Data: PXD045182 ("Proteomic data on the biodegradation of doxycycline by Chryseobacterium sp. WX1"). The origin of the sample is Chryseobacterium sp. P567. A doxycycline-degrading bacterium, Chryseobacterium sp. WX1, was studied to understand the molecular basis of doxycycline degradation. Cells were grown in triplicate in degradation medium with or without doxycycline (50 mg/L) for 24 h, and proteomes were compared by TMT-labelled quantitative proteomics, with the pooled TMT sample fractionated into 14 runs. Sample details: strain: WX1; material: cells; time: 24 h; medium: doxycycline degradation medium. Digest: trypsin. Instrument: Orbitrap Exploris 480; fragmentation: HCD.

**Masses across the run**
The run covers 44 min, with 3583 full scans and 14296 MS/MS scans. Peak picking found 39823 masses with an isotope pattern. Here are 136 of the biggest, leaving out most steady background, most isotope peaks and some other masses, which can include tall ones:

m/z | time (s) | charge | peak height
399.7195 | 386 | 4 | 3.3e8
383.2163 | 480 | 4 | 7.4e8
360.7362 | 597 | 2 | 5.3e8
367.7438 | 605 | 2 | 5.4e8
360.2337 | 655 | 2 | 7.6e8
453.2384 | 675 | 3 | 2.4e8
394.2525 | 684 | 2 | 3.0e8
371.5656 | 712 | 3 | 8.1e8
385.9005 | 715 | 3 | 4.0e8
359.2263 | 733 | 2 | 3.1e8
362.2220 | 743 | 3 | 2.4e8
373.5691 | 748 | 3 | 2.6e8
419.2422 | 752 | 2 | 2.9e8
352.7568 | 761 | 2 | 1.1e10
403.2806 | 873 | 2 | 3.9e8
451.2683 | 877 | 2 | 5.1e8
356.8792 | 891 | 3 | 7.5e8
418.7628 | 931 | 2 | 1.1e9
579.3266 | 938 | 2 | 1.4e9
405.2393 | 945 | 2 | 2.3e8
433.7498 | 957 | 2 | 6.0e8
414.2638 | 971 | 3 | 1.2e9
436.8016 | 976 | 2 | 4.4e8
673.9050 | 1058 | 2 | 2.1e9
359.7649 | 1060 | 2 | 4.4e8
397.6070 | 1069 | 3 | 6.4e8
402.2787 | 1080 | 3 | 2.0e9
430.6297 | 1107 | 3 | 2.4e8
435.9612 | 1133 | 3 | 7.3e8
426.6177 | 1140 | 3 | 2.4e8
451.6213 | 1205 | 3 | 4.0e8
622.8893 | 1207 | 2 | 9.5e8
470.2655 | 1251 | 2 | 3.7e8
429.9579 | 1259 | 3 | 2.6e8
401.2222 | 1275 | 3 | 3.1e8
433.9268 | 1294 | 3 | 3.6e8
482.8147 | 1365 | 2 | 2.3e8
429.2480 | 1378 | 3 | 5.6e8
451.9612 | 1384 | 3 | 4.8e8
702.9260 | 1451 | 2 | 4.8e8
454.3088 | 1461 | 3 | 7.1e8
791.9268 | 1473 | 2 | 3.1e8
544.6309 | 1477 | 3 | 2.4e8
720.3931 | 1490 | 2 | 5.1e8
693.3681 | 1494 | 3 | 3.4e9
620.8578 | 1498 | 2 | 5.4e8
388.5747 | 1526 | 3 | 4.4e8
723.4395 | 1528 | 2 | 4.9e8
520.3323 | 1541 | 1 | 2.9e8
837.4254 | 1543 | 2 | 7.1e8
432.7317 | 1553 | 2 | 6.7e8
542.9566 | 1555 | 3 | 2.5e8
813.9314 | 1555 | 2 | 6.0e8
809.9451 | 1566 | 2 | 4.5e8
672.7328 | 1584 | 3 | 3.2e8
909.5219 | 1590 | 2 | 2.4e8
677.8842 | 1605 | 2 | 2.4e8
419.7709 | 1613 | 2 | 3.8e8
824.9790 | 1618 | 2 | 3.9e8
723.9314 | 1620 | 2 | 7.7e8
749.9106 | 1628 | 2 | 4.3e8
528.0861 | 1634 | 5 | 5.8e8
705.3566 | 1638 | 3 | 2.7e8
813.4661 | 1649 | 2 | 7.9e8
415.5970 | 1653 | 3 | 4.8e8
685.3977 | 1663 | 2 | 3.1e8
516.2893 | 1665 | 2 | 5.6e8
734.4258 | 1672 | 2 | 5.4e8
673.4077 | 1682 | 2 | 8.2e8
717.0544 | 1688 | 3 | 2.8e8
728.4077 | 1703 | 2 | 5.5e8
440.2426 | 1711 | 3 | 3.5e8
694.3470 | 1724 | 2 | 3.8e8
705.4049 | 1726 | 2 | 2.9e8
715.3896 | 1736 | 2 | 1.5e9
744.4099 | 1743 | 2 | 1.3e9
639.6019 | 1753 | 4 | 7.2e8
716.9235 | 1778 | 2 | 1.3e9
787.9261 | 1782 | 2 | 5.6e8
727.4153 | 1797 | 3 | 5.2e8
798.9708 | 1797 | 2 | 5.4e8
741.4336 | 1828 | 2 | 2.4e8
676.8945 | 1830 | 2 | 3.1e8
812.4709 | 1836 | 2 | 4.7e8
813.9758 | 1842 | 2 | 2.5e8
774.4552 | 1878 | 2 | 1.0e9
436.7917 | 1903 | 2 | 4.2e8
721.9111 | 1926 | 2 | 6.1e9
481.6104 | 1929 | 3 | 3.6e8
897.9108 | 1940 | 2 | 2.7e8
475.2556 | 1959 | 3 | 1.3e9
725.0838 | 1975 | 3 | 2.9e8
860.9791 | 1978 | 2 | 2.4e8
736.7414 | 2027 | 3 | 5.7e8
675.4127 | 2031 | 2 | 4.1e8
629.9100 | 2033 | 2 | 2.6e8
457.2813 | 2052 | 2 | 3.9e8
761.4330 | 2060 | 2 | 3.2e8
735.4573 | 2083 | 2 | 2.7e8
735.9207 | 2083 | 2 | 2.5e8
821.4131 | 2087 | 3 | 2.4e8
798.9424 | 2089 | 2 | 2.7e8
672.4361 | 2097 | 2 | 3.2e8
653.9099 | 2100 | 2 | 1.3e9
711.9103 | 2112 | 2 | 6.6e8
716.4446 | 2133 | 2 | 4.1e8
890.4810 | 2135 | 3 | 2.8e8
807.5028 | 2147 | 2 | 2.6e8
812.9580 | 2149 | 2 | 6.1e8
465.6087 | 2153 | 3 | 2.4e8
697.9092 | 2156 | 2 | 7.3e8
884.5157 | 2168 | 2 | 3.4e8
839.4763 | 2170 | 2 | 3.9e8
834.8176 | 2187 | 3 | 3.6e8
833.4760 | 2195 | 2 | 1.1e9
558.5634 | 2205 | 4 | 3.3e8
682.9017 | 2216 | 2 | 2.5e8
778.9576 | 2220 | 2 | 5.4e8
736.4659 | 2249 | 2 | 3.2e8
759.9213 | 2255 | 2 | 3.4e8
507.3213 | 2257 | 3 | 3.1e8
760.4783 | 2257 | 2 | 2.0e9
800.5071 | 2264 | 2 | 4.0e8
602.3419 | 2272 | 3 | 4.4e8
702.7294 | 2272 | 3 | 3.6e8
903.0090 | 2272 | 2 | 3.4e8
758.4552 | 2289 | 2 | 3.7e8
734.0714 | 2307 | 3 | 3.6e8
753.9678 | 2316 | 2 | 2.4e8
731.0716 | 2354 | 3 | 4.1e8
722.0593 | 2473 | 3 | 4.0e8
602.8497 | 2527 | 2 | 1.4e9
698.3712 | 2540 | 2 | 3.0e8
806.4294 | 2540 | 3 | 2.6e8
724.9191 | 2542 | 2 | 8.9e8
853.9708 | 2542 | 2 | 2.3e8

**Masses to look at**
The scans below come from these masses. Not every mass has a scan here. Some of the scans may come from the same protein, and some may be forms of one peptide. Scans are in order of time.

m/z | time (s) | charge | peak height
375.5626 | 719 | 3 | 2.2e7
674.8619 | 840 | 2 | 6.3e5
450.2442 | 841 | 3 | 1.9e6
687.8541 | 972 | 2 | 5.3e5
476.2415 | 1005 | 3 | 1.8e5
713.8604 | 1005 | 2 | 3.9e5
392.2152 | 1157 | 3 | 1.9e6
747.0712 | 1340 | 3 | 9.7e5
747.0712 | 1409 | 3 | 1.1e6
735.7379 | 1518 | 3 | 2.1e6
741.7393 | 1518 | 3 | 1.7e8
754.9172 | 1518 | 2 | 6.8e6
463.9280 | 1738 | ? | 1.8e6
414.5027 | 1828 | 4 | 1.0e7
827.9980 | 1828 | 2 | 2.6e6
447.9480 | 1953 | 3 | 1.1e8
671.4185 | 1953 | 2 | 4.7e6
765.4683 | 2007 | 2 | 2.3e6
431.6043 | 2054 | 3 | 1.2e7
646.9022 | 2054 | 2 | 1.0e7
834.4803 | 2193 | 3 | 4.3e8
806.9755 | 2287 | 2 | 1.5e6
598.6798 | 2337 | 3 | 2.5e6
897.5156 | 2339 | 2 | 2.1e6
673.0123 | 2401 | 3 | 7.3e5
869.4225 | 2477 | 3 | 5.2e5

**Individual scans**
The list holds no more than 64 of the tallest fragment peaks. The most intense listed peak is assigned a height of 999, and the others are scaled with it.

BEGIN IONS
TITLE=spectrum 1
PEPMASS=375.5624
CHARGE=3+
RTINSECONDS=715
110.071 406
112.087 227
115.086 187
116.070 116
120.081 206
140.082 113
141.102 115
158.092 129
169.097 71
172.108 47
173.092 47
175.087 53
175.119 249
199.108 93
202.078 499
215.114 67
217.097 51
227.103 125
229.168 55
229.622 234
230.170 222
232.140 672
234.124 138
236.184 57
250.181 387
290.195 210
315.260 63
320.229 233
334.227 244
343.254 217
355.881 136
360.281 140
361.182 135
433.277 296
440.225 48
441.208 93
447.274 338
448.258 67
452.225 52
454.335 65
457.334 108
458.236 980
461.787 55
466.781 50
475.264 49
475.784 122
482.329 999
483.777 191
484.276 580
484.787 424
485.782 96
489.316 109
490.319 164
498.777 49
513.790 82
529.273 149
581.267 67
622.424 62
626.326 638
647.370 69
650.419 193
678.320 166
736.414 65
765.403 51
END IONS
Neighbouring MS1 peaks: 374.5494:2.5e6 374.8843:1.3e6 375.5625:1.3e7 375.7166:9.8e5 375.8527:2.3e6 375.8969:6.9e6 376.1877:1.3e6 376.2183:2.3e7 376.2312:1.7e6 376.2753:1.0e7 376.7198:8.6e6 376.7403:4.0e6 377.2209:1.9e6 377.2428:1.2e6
Best candidate: (+229.16)-LRPAPQ(+0.98)GR (99%)
Protein: Large ribosomal subunit protein uL22 (rplV, A0A0N0ZX59, Chryseobacterium indologenes)
Annotation: imm. R-NH3 (112.09), internal PA-CO (141.10), y1-NH3 (158.09), internal PA (169.10), y1 (175.12), internal PQ(+0.98)-CO (199.11), y2-NH3 (215.11), internal PQ(+0.98) (227.10), y4++ (229.62), intact tag (230.17), y2 (232.14), b2++ (250.18), b3-NH3++ (290.20), a1 (315.26), b4++ (334.23), b1 (343.25), y3 (361.18), y4-H2O (440.23), y4-NH3 (441.21), b6++ (447.27), y4 (458.24), b7-H2O++ (466.78), b7++ (475.78), b2-NH3 (482.33), y5 (529.27), y6 (626.33), b4-NH3 (650.42), y7-NH3 (765.40)

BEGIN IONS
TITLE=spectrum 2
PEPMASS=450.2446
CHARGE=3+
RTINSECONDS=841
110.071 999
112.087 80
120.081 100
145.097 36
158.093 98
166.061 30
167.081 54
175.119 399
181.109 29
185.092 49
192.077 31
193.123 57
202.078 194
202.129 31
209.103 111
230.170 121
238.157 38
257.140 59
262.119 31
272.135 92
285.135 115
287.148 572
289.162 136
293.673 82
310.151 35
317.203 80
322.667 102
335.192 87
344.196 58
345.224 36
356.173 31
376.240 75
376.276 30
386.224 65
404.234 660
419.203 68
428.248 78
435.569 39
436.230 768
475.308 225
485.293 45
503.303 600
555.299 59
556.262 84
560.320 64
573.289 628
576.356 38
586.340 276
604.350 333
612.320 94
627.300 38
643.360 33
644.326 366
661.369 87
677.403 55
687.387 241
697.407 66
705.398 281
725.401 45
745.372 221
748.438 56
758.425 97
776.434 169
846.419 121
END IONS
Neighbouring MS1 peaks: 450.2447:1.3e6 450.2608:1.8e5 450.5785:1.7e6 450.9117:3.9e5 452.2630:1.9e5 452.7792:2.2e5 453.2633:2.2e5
Best candidate: (+229.16)-SSVTTAHFNR (99%)
Protein: Alpha-mannosidase (EU348_04795, A0A411DJM3, Chryseobacterium indologenes)
Annotation: imm. H (110.07), imm. R-NH3 (112.09), imm. F (120.08), y1-NH3 (158.09), y1 (175.12), internal AH-CO (181.11), internal AH (209.10), intact tag (230.17), internal HF-CO (257.14), internal FN (262.12), y2-NH3 (272.14), internal HF (285.14), y4++ (287.15), y2 (289.16), internal TAH (310.15), b1 (317.20), y5++ (322.67), internal AHF (356.17), a2 (376.24), b2-H2O (386.22), b2 (404.23), y3-NH3 (419.20), y3 (436.23), a3 (475.31), b3-H2O (485.29), b3 (503.30), y4-NH3 (556.26), y4 (573.29), a4 (576.36), b4-H2O (586.34), b4 (604.35), y5-NH3 (627.30), y5 (644.33), a5 (677.40), b5-H2O (687.39), b5 (705.40), y6 (745.37), a6 (748.44), b6-H2O (758.43), b6 (776.43), y7 (846.42)

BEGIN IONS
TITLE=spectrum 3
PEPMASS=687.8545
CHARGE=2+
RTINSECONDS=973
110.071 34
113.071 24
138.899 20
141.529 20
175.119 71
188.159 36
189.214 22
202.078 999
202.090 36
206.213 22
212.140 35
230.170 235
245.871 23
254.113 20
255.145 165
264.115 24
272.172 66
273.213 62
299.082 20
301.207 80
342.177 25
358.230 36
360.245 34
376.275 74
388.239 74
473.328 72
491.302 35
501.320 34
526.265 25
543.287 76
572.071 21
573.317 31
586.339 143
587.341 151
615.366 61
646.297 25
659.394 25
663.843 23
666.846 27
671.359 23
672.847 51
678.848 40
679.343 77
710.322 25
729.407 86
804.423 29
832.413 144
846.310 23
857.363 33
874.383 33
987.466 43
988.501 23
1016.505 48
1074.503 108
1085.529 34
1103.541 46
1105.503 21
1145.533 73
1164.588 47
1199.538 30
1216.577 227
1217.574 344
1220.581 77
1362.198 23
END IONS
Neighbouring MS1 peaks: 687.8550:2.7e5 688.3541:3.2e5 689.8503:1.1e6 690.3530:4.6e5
Best candidate: (+229.16)-ASLNNCPSSPR (99%)
Protein: Large ribosomal subunit protein uL22 (rplV, A0A0N0ZX59, Chryseobacterium indologenes)
Annotation: y1 (175.12), intact tag (230.17), y2-NH3 (255.15), y2 (272.17), a1 (273.21), b1 (301.21), y3-NH3 (342.18), a2 (360.25), b2 (388.24), a3 (473.33), b3 (501.32), y5-NH3 (526.27), y5 (543.29), b4 (615.37), y6 (646.30), precursor-H2O++ (678.85), precursor-NH3++ (679.34), b5 (729.41), a6 (804.42), b6 (832.41), y8-NH3 (857.36), y8 (874.38), y9 (987.47), a8 (988.50), b8 (1016.51), y10 (1074.50), b9-H2O (1085.53), b9 (1103.54)

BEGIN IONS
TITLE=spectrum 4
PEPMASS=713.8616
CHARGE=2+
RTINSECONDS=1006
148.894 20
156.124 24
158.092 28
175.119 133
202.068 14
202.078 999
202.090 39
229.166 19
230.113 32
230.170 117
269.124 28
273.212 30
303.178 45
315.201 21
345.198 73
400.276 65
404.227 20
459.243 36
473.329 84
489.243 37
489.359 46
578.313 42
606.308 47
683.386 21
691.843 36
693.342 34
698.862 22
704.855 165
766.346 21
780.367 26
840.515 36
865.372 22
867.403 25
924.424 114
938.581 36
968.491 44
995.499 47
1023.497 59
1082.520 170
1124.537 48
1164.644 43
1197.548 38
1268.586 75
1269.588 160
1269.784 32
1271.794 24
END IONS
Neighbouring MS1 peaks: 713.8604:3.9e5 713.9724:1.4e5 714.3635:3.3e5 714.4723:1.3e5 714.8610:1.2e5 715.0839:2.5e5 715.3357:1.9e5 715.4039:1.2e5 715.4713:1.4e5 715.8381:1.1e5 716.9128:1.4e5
Best candidate: (+229.16)-DGGFSSSGVTQR (99%)
Protein: Enoyl-[acyl-carrier-protein] reductase [NADH] (CRDW_03280, A0A1N7KKF4, Chryseobacterium gambrini)
Annotation: y1-NH3 (158.09), y1 (175.12), intact tag (230.17), y2 (303.18), b1 (345.20), y3 (404.23), b3 (459.24), a4 (578.31), b4 (606.31), b5 (693.34), precursor-H2O++ (704.86), b6 (780.37), b7 (867.40), b8 (924.42), y9 (968.49), a9 (995.50), b9 (1023.50), y11 (1082.52), b10 (1124.54)

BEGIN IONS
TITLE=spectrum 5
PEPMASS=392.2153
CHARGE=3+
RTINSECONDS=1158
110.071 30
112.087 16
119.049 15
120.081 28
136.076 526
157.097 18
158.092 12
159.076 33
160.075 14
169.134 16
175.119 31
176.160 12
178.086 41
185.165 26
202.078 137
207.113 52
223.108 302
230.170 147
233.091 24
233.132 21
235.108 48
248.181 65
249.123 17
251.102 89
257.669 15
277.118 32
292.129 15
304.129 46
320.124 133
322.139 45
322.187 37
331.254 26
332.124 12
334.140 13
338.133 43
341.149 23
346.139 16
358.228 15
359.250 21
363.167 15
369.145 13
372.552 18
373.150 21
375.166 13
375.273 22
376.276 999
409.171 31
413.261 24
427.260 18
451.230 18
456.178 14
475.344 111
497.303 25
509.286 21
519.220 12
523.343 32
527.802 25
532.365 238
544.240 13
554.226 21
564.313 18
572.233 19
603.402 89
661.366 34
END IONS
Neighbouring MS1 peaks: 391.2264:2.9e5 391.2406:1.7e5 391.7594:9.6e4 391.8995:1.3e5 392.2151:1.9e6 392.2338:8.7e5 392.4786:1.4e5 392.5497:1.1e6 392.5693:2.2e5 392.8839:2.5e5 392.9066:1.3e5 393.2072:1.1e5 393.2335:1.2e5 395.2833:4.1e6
Best candidate: SYSAYAGVK(+229.16) (99%)
Protein: cytochrome-c oxidase (ccoN, A0A411DP13, Chryseobacterium indologenes)
Annotation: imm. Y (136.08), internal GV (157.10), internal SA (159.08), internal AY-CO (207.11), a2 (223.11), intact tag (230.17), b2-H2O (233.09), internal AY (235.11), b2 (251.10), internal YAG (292.13), internal YSA-H2O (304.13), b3-H2O (320.12), internal YSA (322.14), b3 (338.13), y1-NH3 (359.25), internal AYAG (363.17), y1 (376.28), b4 (409.17), y2 (475.34), y3 (532.37), a5 (544.24), b5-H2O (554.23), b5 (572.23), y4 (603.40)

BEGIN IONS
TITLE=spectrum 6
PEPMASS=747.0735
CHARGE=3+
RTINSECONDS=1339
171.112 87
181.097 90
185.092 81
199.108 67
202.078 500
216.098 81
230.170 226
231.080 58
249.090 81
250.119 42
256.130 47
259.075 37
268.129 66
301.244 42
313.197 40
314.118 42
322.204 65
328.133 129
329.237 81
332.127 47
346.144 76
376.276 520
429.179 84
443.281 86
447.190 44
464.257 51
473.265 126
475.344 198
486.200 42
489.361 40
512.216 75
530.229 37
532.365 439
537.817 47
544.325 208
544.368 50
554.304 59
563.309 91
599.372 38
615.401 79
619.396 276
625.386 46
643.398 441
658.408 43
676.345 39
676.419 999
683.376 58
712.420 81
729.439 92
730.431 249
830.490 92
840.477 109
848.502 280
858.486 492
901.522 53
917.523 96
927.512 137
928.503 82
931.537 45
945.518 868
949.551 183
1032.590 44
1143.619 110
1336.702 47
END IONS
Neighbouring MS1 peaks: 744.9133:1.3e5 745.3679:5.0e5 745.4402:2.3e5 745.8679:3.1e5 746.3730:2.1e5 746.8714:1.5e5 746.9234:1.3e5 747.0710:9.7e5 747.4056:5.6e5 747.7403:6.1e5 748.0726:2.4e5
Best candidate: (+229.16)-VNTVSQSPTM(+15.99)TTAGSGVK(+229.16) (99%)
Protein: Enoyl-[acyl-carrier-protein] reductase [NADH] (CRDW_03280, A0A1N7KKF4, Chryseobacterium gambrini)
Annotation: internal PT-CO (171.11), internal PT-H2O (181.10), internal SP (185.09), internal PT (199.11), internal NT (216.10), intact tag (230.17), internal TM(+15.99)-H2O (231.08), internal TM(+15.99) (249.09), a1 (301.24), internal PTM(+15.99)-H2O (328.13), b1 (329.24), internal PTM(+15.99) (346.14), y1 (376.28), b2 (443.28), internal PTM(+15.99)T (447.19), y2 (475.34), y3 (532.37), b3 (544.33), a4 (615.40), y4 (619.40), b4-H2O (625.39), b4 (643.40), y5-H2O (658.41), y5 (676.42), b5-H2O (712.42), y6-H2O (729.44), b5 (730.43), y7-H2O (830.49), b6-H2O (840.48), y7 (848.50), b6 (858.49), a7 (917.52), b7-H2O (927.51), y8-H2O (931.54), b7 (945.52), y8 (949.55), y9-CH4SO (1032.59), b9 (1143.62)

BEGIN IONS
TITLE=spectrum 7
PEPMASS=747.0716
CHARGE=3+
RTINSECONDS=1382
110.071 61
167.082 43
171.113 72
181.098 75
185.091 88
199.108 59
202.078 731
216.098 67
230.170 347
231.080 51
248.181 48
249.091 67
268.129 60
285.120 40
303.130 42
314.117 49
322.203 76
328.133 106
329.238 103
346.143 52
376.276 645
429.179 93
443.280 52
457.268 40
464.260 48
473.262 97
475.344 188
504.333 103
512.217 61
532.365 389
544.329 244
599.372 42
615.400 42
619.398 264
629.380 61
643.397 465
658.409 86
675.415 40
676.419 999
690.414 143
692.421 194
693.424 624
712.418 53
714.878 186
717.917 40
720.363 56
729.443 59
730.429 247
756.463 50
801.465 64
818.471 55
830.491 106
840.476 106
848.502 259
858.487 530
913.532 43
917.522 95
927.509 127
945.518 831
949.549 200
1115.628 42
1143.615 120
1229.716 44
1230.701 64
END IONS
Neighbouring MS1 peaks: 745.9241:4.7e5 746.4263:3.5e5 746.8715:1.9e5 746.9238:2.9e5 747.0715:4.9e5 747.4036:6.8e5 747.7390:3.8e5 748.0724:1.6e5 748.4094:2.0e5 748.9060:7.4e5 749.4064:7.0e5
Same precursor as scan 6. The peaks in common include scan 6's b9, y1, y2, y3, y4, y5, y7 and y8.
Best candidate: (+229.16)-VNTVSQSPTM(+15.99)TTAGSGVK(+229.16) (99%)
Protein: Enoyl-[acyl-carrier-protein] reductase [NADH] (CRDW_03280, A0A1N7KKF4, Chryseobacterium gambrini)
Annotation: internal SP-H2O (167.08), internal PT-CO (171.11), internal PT-H2O (181.10), internal SP (185.09), internal PT (199.11), internal NT (216.10), intact tag (230.17), internal TM(+15.99)-H2O (231.08), internal TM(+15.99) (249.09), internal SQS-H2O (285.12), internal SQS (303.13), internal PTM(+15.99)-H2O (328.13), b1 (329.24), internal PTM(+15.99) (346.14), y1 (376.28), b2 (443.28), y2 (475.34), y3 (532.37), b3 (544.33), a4 (615.40), y4 (619.40), b4 (643.40), y5-H2O (658.41), y5 (676.42), b5-H2O (712.42), y6-H2O (729.44), b5 (730.43), y7-H2O (830.49), b6-H2O (840.48), y7 (848.50), b6 (858.49), a7 (917.52), b7-H2O (927.51), b7 (945.52), y8 (949.55), a9 (1115.63), b9 (1143.62)

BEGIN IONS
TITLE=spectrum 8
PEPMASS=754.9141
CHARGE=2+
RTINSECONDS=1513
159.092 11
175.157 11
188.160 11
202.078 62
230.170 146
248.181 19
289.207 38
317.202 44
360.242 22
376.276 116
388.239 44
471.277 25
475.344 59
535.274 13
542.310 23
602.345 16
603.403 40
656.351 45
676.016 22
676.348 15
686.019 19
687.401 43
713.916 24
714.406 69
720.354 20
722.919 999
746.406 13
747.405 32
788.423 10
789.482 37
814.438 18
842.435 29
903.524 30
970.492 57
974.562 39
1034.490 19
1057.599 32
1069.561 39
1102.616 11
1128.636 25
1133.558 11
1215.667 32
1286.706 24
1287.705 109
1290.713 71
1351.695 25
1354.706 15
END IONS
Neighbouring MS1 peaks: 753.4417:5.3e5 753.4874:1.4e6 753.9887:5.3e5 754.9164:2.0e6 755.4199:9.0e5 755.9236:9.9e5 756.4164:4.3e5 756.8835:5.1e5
Best candidate: (+229.16)-SAM(+15.99)ANWQVK(+229.16) (90%)
Protein: Large ribosomal subunit protein uL22 (rplV, A0A0N0ZX59, Chryseobacterium indologenes)
Annotation: imm. W (159.09), intact tag (230.17), a1 (289.21), b1 (317.20), a2 (360.24), y1 (376.28), b2 (388.24), b3-CH4SO (471.28), y2 (475.34), b3 (535.27), b4-CH4SO (542.31), y3 (603.40), b5 (720.35), precursor-CH4SO++ (722.92), precursor-NH3++ (746.41), y4 (789.48), b6-CH4SO (842.44), y5 (903.52), b7-CH4SO (970.49), y6 (974.56), b7 (1034.49), y7-CH4SO (1057.60), b8-CH4SO (1069.56), y8-CH4SO (1128.64), b8 (1133.56)

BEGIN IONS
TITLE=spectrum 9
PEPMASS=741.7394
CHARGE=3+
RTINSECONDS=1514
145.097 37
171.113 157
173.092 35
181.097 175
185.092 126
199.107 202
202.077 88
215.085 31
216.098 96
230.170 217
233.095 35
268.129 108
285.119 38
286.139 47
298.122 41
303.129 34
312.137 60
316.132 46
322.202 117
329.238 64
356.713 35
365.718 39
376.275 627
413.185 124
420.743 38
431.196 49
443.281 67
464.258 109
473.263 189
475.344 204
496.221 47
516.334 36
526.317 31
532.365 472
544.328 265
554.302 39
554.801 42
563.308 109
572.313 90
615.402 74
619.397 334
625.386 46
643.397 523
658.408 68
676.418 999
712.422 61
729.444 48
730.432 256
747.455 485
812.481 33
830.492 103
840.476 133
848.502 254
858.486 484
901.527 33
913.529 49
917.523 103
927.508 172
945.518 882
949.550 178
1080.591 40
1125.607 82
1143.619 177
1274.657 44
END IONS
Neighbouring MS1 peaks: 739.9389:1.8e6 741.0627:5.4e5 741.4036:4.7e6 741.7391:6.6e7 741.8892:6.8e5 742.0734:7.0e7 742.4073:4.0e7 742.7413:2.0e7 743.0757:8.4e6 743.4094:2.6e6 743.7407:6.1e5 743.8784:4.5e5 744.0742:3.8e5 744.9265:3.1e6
Against scan 7, this peptide measures about 16.00 Da lighter. Recurring here: that scan's b9, y1, y2, y3, y4, y5, y7 and y8.
Best candidate: (+229.16)-VNTVSQSPTMTTAGSGVK(+229.16) (99%)
Protein: Enoyl-[acyl-carrier-protein] reductase [NADH] (CRDW_03280, A0A1N7KKF4, Chryseobacterium gambrini)
Annotation: internal TA-CO (145.10), internal PT-CO (171.11), internal TA (173.09), internal PT-H2O (181.10), internal SP (185.09), internal PT (199.11), internal TM-H2O (215.09), internal NT (216.10), intact tag (230.17), internal TM (233.10), internal SPT-H2O (268.13), internal SQS-H2O (285.12), internal SPT (286.14), internal SQS (303.13), b1 (329.24), y6-NH3++ (365.72), y1 (376.28), internal PTMT (431.20), b2 (443.28), y2 (475.34), a3 (516.33), b3-H2O (526.32), y3 (532.37), b3 (544.33), a4 (615.40), y4 (619.40), b4-H2O (625.39), b4 (643.40), y5-H2O (658.41), y5 (676.42), b5-H2O (712.42), y6-H2O (729.44), b5 (730.43), y6 (747.46), y7-H2O (830.49), b6-H2O (840.48), y7 (848.50), b6 (858.49), a7 (917.52), b7-H2O (927.51), b7 (945.52), y8 (949.55), y9 (1080.59), b9-H2O (1125.61), b9 (1143.62), b10 (1274.66)

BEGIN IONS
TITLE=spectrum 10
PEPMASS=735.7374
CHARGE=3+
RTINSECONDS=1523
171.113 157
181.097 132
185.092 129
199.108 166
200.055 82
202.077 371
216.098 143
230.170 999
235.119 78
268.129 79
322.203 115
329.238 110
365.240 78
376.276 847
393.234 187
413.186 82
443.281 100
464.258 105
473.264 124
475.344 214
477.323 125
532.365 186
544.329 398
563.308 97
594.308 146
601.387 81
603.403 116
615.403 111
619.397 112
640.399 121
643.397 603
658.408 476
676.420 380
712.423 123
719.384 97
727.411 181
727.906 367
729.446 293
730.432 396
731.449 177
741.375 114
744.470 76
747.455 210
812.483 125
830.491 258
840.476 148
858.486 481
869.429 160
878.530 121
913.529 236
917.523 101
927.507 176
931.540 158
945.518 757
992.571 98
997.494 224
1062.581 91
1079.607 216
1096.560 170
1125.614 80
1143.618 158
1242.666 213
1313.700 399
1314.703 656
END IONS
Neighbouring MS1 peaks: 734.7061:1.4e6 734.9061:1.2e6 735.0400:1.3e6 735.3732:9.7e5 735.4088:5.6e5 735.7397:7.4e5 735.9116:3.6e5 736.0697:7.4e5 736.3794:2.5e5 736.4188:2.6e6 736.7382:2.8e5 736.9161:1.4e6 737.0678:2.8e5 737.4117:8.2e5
Best candidate: not identified

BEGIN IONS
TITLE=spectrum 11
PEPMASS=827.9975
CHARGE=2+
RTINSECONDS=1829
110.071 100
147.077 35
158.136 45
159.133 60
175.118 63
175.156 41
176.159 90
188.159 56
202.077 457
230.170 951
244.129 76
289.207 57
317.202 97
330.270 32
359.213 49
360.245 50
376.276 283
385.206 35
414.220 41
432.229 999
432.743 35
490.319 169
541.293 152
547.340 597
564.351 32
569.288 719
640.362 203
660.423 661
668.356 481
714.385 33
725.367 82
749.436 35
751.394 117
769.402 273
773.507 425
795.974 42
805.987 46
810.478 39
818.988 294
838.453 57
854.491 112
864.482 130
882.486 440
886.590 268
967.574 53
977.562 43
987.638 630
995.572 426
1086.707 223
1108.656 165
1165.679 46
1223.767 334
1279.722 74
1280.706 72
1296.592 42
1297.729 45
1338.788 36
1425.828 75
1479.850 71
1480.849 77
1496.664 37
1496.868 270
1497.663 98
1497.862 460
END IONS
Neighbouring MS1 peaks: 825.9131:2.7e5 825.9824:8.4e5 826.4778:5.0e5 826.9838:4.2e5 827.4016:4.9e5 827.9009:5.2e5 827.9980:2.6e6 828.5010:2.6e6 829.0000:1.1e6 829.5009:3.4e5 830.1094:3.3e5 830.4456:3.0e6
Best candidate: (+229.16)-SN(+0.98)HVTLILGNK(+229.16) (99%)
Protein: Large ribosomal subunit protein uL22 (rplV, A0A0N0ZX59, Chryseobacterium indologenes)
Annotation: imm. H (110.07), intact tag (230.17), a1 (289.21), b1 (317.20), y1 (376.28), b5++ (385.21), b2-H2O (414.22), b2 (432.23), b6-H2O++ (432.74), y2 (490.32), a3 (541.29), y3 (547.34), b3 (569.29), b10++ (640.36), y4 (660.42), b4 (668.36), b5-H2O (751.39), b5 (769.40), y5 (773.51), precursor-H2O++ (818.99), a6 (854.49), b6-H2O (864.48), b6 (882.49), y6 (886.59), a7 (967.57), b7-H2O (977.56), y7 (987.64), b7 (995.57), y8 (1086.71), b8 (1108.66), b9 (1165.68), y9 (1223.77), b10 (1279.72), y10 (1338.79)

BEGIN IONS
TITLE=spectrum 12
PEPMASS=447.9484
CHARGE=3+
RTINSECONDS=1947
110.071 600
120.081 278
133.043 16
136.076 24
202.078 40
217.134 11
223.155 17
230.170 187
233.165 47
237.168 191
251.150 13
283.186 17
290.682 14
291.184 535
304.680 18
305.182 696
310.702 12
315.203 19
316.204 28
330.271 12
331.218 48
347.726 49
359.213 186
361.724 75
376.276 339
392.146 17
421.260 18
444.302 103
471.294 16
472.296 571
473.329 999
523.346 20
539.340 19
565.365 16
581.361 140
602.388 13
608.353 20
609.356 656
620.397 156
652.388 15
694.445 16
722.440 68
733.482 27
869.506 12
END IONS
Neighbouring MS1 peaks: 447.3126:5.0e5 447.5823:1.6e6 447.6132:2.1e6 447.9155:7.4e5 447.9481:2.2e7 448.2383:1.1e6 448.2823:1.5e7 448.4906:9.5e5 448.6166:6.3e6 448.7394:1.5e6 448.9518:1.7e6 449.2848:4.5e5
Best candidate: (+229.16)-ELHLFPK(+229.16) (90%)
Protein: Protein-L-isoaspartate O-methyltransferase (EG352_06140, A0AAD0YR69, Chryseobacterium indologenes)
Annotation: imm. H (110.07), imm. F (120.08), internal LH-CO (223.16), intact tag (230.17), y2++ (237.17), internal LH (251.15), b3++ (305.18), y3++ (310.70), a1 (331.22), b1 (359.21), b4++ (361.72), y1 (376.28), a2 (444.30), b2 (472.30), y2 (473.33), a3 (581.36), y3-H2O (602.39), b3 (609.36), y3 (620.40), a4 (694.45), b4 (722.44), y4 (733.48), b5 (869.51)

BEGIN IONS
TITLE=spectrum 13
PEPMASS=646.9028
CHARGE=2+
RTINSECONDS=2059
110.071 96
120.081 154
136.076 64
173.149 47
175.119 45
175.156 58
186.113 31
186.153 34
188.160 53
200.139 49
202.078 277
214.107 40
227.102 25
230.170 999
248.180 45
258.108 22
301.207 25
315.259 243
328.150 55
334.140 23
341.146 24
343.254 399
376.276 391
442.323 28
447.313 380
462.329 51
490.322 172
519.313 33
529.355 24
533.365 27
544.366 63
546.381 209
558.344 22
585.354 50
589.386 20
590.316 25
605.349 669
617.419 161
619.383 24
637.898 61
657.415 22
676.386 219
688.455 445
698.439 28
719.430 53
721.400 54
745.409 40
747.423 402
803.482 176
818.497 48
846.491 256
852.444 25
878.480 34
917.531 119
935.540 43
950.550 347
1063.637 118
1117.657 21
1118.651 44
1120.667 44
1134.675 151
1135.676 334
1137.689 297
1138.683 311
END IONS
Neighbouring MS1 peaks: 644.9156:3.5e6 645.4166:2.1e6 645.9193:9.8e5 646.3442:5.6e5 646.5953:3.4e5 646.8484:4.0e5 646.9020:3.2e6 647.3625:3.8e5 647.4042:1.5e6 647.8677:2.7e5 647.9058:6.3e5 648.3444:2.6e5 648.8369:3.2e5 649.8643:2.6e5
Best candidate: (+229.16)-LFDAAVAK(+229.16) (99%)
Protein: Enoyl-[acyl-carrier-protein] reductase [NADH] (CRDW_03280, A0A1N7KKF4, Chryseobacterium gambrini)
Annotation: imm. F (120.08), intact tag (230.17), internal DAA (258.11), a1 (315.26), internal FDA (334.14), b1 (343.25), y1 (376.28), y2 (447.31), a2 (462.33), b2 (490.32), y3-NH3 (529.36), y3 (546.38), b3 (605.35), y4 (617.42), precursor-H2O++ (637.90), b4 (676.39), y5 (688.46), a5 (719.43), b5 (747.42), y6 (803.48), a6 (818.50), b6 (846.49), b7 (917.53), y7 (950.55)

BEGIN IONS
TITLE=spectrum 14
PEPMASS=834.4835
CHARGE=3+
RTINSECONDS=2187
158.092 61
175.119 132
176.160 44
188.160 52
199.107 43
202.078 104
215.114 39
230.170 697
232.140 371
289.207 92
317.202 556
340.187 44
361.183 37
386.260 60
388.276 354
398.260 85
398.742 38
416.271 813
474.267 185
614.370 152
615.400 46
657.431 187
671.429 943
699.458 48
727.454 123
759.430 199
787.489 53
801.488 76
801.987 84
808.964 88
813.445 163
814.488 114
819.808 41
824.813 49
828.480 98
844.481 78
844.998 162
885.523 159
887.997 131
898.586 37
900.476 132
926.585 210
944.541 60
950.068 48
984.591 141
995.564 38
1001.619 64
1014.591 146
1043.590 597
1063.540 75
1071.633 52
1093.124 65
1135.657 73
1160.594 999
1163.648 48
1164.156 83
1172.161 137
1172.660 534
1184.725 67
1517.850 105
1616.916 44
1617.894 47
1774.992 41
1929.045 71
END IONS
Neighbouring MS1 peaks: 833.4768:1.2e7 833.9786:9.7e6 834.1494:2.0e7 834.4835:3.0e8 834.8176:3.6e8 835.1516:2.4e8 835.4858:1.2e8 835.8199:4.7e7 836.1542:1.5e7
Best candidate: (+229.16)-SVPTISAVK(+229.16)PYSPLELEGR (99%)
Protein: cytochrome-c oxidase (ccoN, A0A411DP13, Chryseobacterium indologenes)
Annotation: y1-NH3 (158.09), y1 (175.12), internal PT (199.11), y2-NH3 (215.11), intact tag (230.17), y2 (232.14), a1 (289.21), b1 (317.20), internal PLE (340.19), y3 (361.18), a2 (388.28), b2-H2O (398.26), b2 (416.27), y4 (474.27), b4 (614.37), internal SAVK(+229.16) (615.40), b9++ (671.43), a5 (699.46), b5 (727.45), y11++ (759.43), b11++ (801.49), b11++ isotope (801.99), y12++ (808.96), y7 (813.45), b6 (814.49), precursor-H2O+++ (828.48), y13++ (844.48), b12++ (845.00), b7 (885.52), y14++ (888.00), y8 (900.48), y15++ (944.54), b14++ (950.07), b8 (984.59), b15++ (1014.59), y17++ (1043.59), y9 (1063.54), y18++ (1093.12), b17++ (1135.66), y10 (1160.59), b18++ (1164.16), y11 (1517.85), y12 (1616.92), y14 (1774.99)

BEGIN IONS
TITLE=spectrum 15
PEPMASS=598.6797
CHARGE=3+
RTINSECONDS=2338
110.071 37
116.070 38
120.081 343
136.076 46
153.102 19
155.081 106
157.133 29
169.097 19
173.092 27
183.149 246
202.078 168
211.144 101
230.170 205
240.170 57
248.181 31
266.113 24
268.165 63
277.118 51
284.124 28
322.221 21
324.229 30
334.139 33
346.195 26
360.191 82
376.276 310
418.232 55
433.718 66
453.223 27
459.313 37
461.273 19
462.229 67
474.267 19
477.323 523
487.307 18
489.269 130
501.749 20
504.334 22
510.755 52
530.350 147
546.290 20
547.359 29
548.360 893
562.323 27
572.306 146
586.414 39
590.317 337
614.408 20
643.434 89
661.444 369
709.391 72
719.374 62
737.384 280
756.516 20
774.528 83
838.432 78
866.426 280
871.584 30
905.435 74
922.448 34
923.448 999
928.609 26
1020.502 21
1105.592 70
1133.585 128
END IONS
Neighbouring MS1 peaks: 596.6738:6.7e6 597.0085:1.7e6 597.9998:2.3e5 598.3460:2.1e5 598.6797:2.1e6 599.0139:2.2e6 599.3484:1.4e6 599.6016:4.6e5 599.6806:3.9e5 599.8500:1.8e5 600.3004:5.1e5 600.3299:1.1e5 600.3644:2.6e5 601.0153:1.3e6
Best candidate: (+229.16)-GMATFEGPLLATK(+229.16) (99%)
Protein: cytochrome-c oxidase (ccoN, A0A411DP13, Chryseobacterium indologenes)
Annotation: imm. F (120.08), internal GP (155.08), internal AT (173.09), internal PL-CO (183.15), internal PL (211.14), intact tag (230.17), internal EGP-H2O (266.11), internal GPL (268.17), internal FE (277.12), internal EGP (284.12), y4-H2O++ (322.22), internal PLL (324.23), internal FEG (334.14), y1 (376.28), b2 (418.23), y2-H2O (459.31), a3 (461.27), y2 (477.32), b3 (489.27), y3-H2O (530.35), y3 (548.36), a4 (562.32), b4-H2O (572.31), b4 (590.32), y4-H2O (643.43), y4 (661.44), a5 (709.39), b5-H2O (719.37), b5 (737.38), y5-H2O (756.52), y5 (774.53), a6 (838.43), b6 (866.43), y6 (871.58), b7-H2O (905.44), b7 (923.45), y7 (928.61), b8 (1020.50), a9 (1105.59), b9 (1133.59)

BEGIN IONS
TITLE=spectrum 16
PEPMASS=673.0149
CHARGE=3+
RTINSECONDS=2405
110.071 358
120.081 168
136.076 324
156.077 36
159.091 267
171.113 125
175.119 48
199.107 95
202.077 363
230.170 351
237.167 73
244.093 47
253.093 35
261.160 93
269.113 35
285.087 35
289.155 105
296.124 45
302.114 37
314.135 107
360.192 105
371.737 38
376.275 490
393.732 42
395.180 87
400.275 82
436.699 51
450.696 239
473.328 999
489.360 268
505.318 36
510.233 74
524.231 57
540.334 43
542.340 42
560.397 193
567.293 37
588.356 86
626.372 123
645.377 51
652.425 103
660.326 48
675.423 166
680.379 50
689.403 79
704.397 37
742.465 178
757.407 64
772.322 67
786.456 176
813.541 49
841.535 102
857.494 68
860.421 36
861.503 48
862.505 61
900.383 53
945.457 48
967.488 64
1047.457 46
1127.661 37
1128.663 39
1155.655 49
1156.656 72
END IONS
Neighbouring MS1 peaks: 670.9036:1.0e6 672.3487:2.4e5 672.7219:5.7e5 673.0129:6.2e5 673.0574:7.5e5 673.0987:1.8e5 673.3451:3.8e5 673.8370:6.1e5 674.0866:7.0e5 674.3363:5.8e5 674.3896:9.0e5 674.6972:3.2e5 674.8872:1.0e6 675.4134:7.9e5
Best candidate: not identified

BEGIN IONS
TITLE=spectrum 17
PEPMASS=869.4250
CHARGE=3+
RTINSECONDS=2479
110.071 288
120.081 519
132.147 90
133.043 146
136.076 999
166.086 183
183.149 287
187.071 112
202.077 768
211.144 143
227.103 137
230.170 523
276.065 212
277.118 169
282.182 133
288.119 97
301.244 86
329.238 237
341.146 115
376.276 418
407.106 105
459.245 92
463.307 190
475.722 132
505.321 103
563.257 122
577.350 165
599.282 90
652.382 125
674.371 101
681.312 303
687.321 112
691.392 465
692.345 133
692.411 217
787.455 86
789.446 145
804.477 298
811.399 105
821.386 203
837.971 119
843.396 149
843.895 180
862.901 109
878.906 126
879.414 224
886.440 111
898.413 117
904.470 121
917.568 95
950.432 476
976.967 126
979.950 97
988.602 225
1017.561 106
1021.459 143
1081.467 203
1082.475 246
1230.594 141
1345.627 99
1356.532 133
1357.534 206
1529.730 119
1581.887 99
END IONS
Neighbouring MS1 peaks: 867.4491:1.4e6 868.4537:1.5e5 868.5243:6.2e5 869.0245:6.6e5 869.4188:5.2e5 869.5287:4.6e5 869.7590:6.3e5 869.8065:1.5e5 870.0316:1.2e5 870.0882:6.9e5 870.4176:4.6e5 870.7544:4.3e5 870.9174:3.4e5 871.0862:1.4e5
Best candidate: (+229.16)-M(+15.99)ESVEEMC(+57.02)DYVALINNSK(+229.16) (99%)
Protein: ABC transporter ATP-binding protein (EU348_04915, A0A411DJI4, Chryseobacterium indologenes)
Annotation: imm. C(cam) (133.04), imm. Y (136.08), intact tag (230.17), y1 (376.28), internal MC(+57.02)D (407.11), y2 (463.31), y3 (577.35), y4-NH3 (674.37), y4 (691.39), b4 (692.35), y5-NH3 (787.46), y5 (804.48), b5 (821.39), b6-CH4SO (886.44), y6 (917.57), b6 (950.43), y7 (988.60), b7 (1081.47), b7 isotope (1082.48), b9 (1356.53), b9 isotope (1357.53)

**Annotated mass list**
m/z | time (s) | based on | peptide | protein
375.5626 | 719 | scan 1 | (+229.16)-LRPAPQ(+0.98)GR | rplV
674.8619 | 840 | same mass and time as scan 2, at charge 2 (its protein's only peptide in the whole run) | (+229.16)-SSVTTAHFNR | Alpha-mannosidase (A0A411DJM3) (rests on one peptide)
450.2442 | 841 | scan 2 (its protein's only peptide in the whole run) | (+229.16)-SSVTTAHFNR | Alpha-mannosidase (A0A411DJM3) (rests on one peptide)
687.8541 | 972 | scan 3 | (+229.16)-ASLNNCPSSPR | rplV
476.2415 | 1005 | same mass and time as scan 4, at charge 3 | (+229.16)-DGGFSSSGVTQR | Enoyl-[acyl-carrier-protein] reductase [NADH] (A0A1N7KKF4)
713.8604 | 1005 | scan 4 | (+229.16)-DGGFSSSGVTQR | Enoyl-[acyl-carrier-protein] reductase [NADH] (A0A1N7KKF4)
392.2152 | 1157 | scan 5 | SYSAYAGVK(+229.16) | ccoN
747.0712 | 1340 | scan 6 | (+229.16)-VNTVSQSPTM(+15.99)TTAGSGVK(+229.16) | Enoyl-[acyl-carrier-protein] reductase [NADH] (A0A1N7KKF4)
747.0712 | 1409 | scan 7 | (+229.16)-VNTVSQSPTM(+15.99)TTAGSGVK(+229.16) | Enoyl-[acyl-carrier-protein] reductase [NADH] (A0A1N7KKF4)
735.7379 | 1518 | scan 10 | unlabelled | -
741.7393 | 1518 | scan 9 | (+229.16)-VNTVSQSPTMTTAGSGVK(+229.16) | Enoyl-[acyl-carrier-protein] reductase [NADH] (A0A1N7KKF4)
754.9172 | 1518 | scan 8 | (+229.16)-SAM(+15.99)ANWQVK(+229.16) | rplV
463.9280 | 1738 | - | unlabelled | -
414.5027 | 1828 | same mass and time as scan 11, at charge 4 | (+229.16)-SN(+0.98)HVTLILGNK(+229.16) | rplV
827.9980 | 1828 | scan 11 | (+229.16)-SN(+0.98)HVTLILGNK(+229.16) | rplV
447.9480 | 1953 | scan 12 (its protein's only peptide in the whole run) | (+229.16)-ELHLFPK(+229.16) | Protein-L-isoaspartate O-methyltransferase (A0AAD0YR69) (rests on one peptide)
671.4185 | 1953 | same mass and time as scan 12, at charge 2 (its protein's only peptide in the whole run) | (+229.16)-ELHLFPK(+229.16) | Protein-L-isoaspartate O-methyltransferase (A0AAD0YR69) (rests on one peptide)
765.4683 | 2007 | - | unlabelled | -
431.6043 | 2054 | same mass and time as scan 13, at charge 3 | (+229.16)-LFDAAVAK(+229.16) | Enoyl-[acyl-carrier-protein] reductase [NADH] (A0A1N7KKF4)
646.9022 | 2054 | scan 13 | (+229.16)-LFDAAVAK(+229.16) | Enoyl-[acyl-carrier-protein] reductase [NADH] (A0A1N7KKF4)
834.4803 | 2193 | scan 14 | (+229.16)-SVPTISAVK(+229.16)PYSPLELEGR | ccoN
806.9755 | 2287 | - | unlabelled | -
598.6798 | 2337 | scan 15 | (+229.16)-GMATFEGPLLATK(+229.16) | ccoN
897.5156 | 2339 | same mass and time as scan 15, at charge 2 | (+229.16)-GMATFEGPLLATK(+229.16) | ccoN
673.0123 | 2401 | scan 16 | unlabelled | -
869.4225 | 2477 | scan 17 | (+229.16)-M(+15.99)ESVEEMC(+57.02)DYVALINNSK(+229.16) | ABC transporter ATP-binding protein (A0A411DJI4)

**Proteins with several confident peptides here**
- Scans 1, 3, 8 and 11: 4 peptides of Large ribosomal subunit protein uL22 (rplV, A0A0N0ZX59, Chryseobacterium indologenes). These scans cover residues 22-32, 70-78, 105-112 and 120-130 of its 132 residues.
- Scans 4, 6, 7, 9 and 13: 3 peptides of Enoyl-[acyl-carrier-protein] reductase [NADH] (CRDW_03280, A0A1N7KKF4, Chryseobacterium gambrini). These scans cover residues 76-83, 187-204 and 250-261 of its 269 residues.
- Scans 5, 14 and 15: 3 peptides of cytochrome-c oxidase (ccoN, A0A411DP13, Chryseobacterium indologenes). These scans cover residues 213-221, 342-354 and 548-566 of its 753 residues.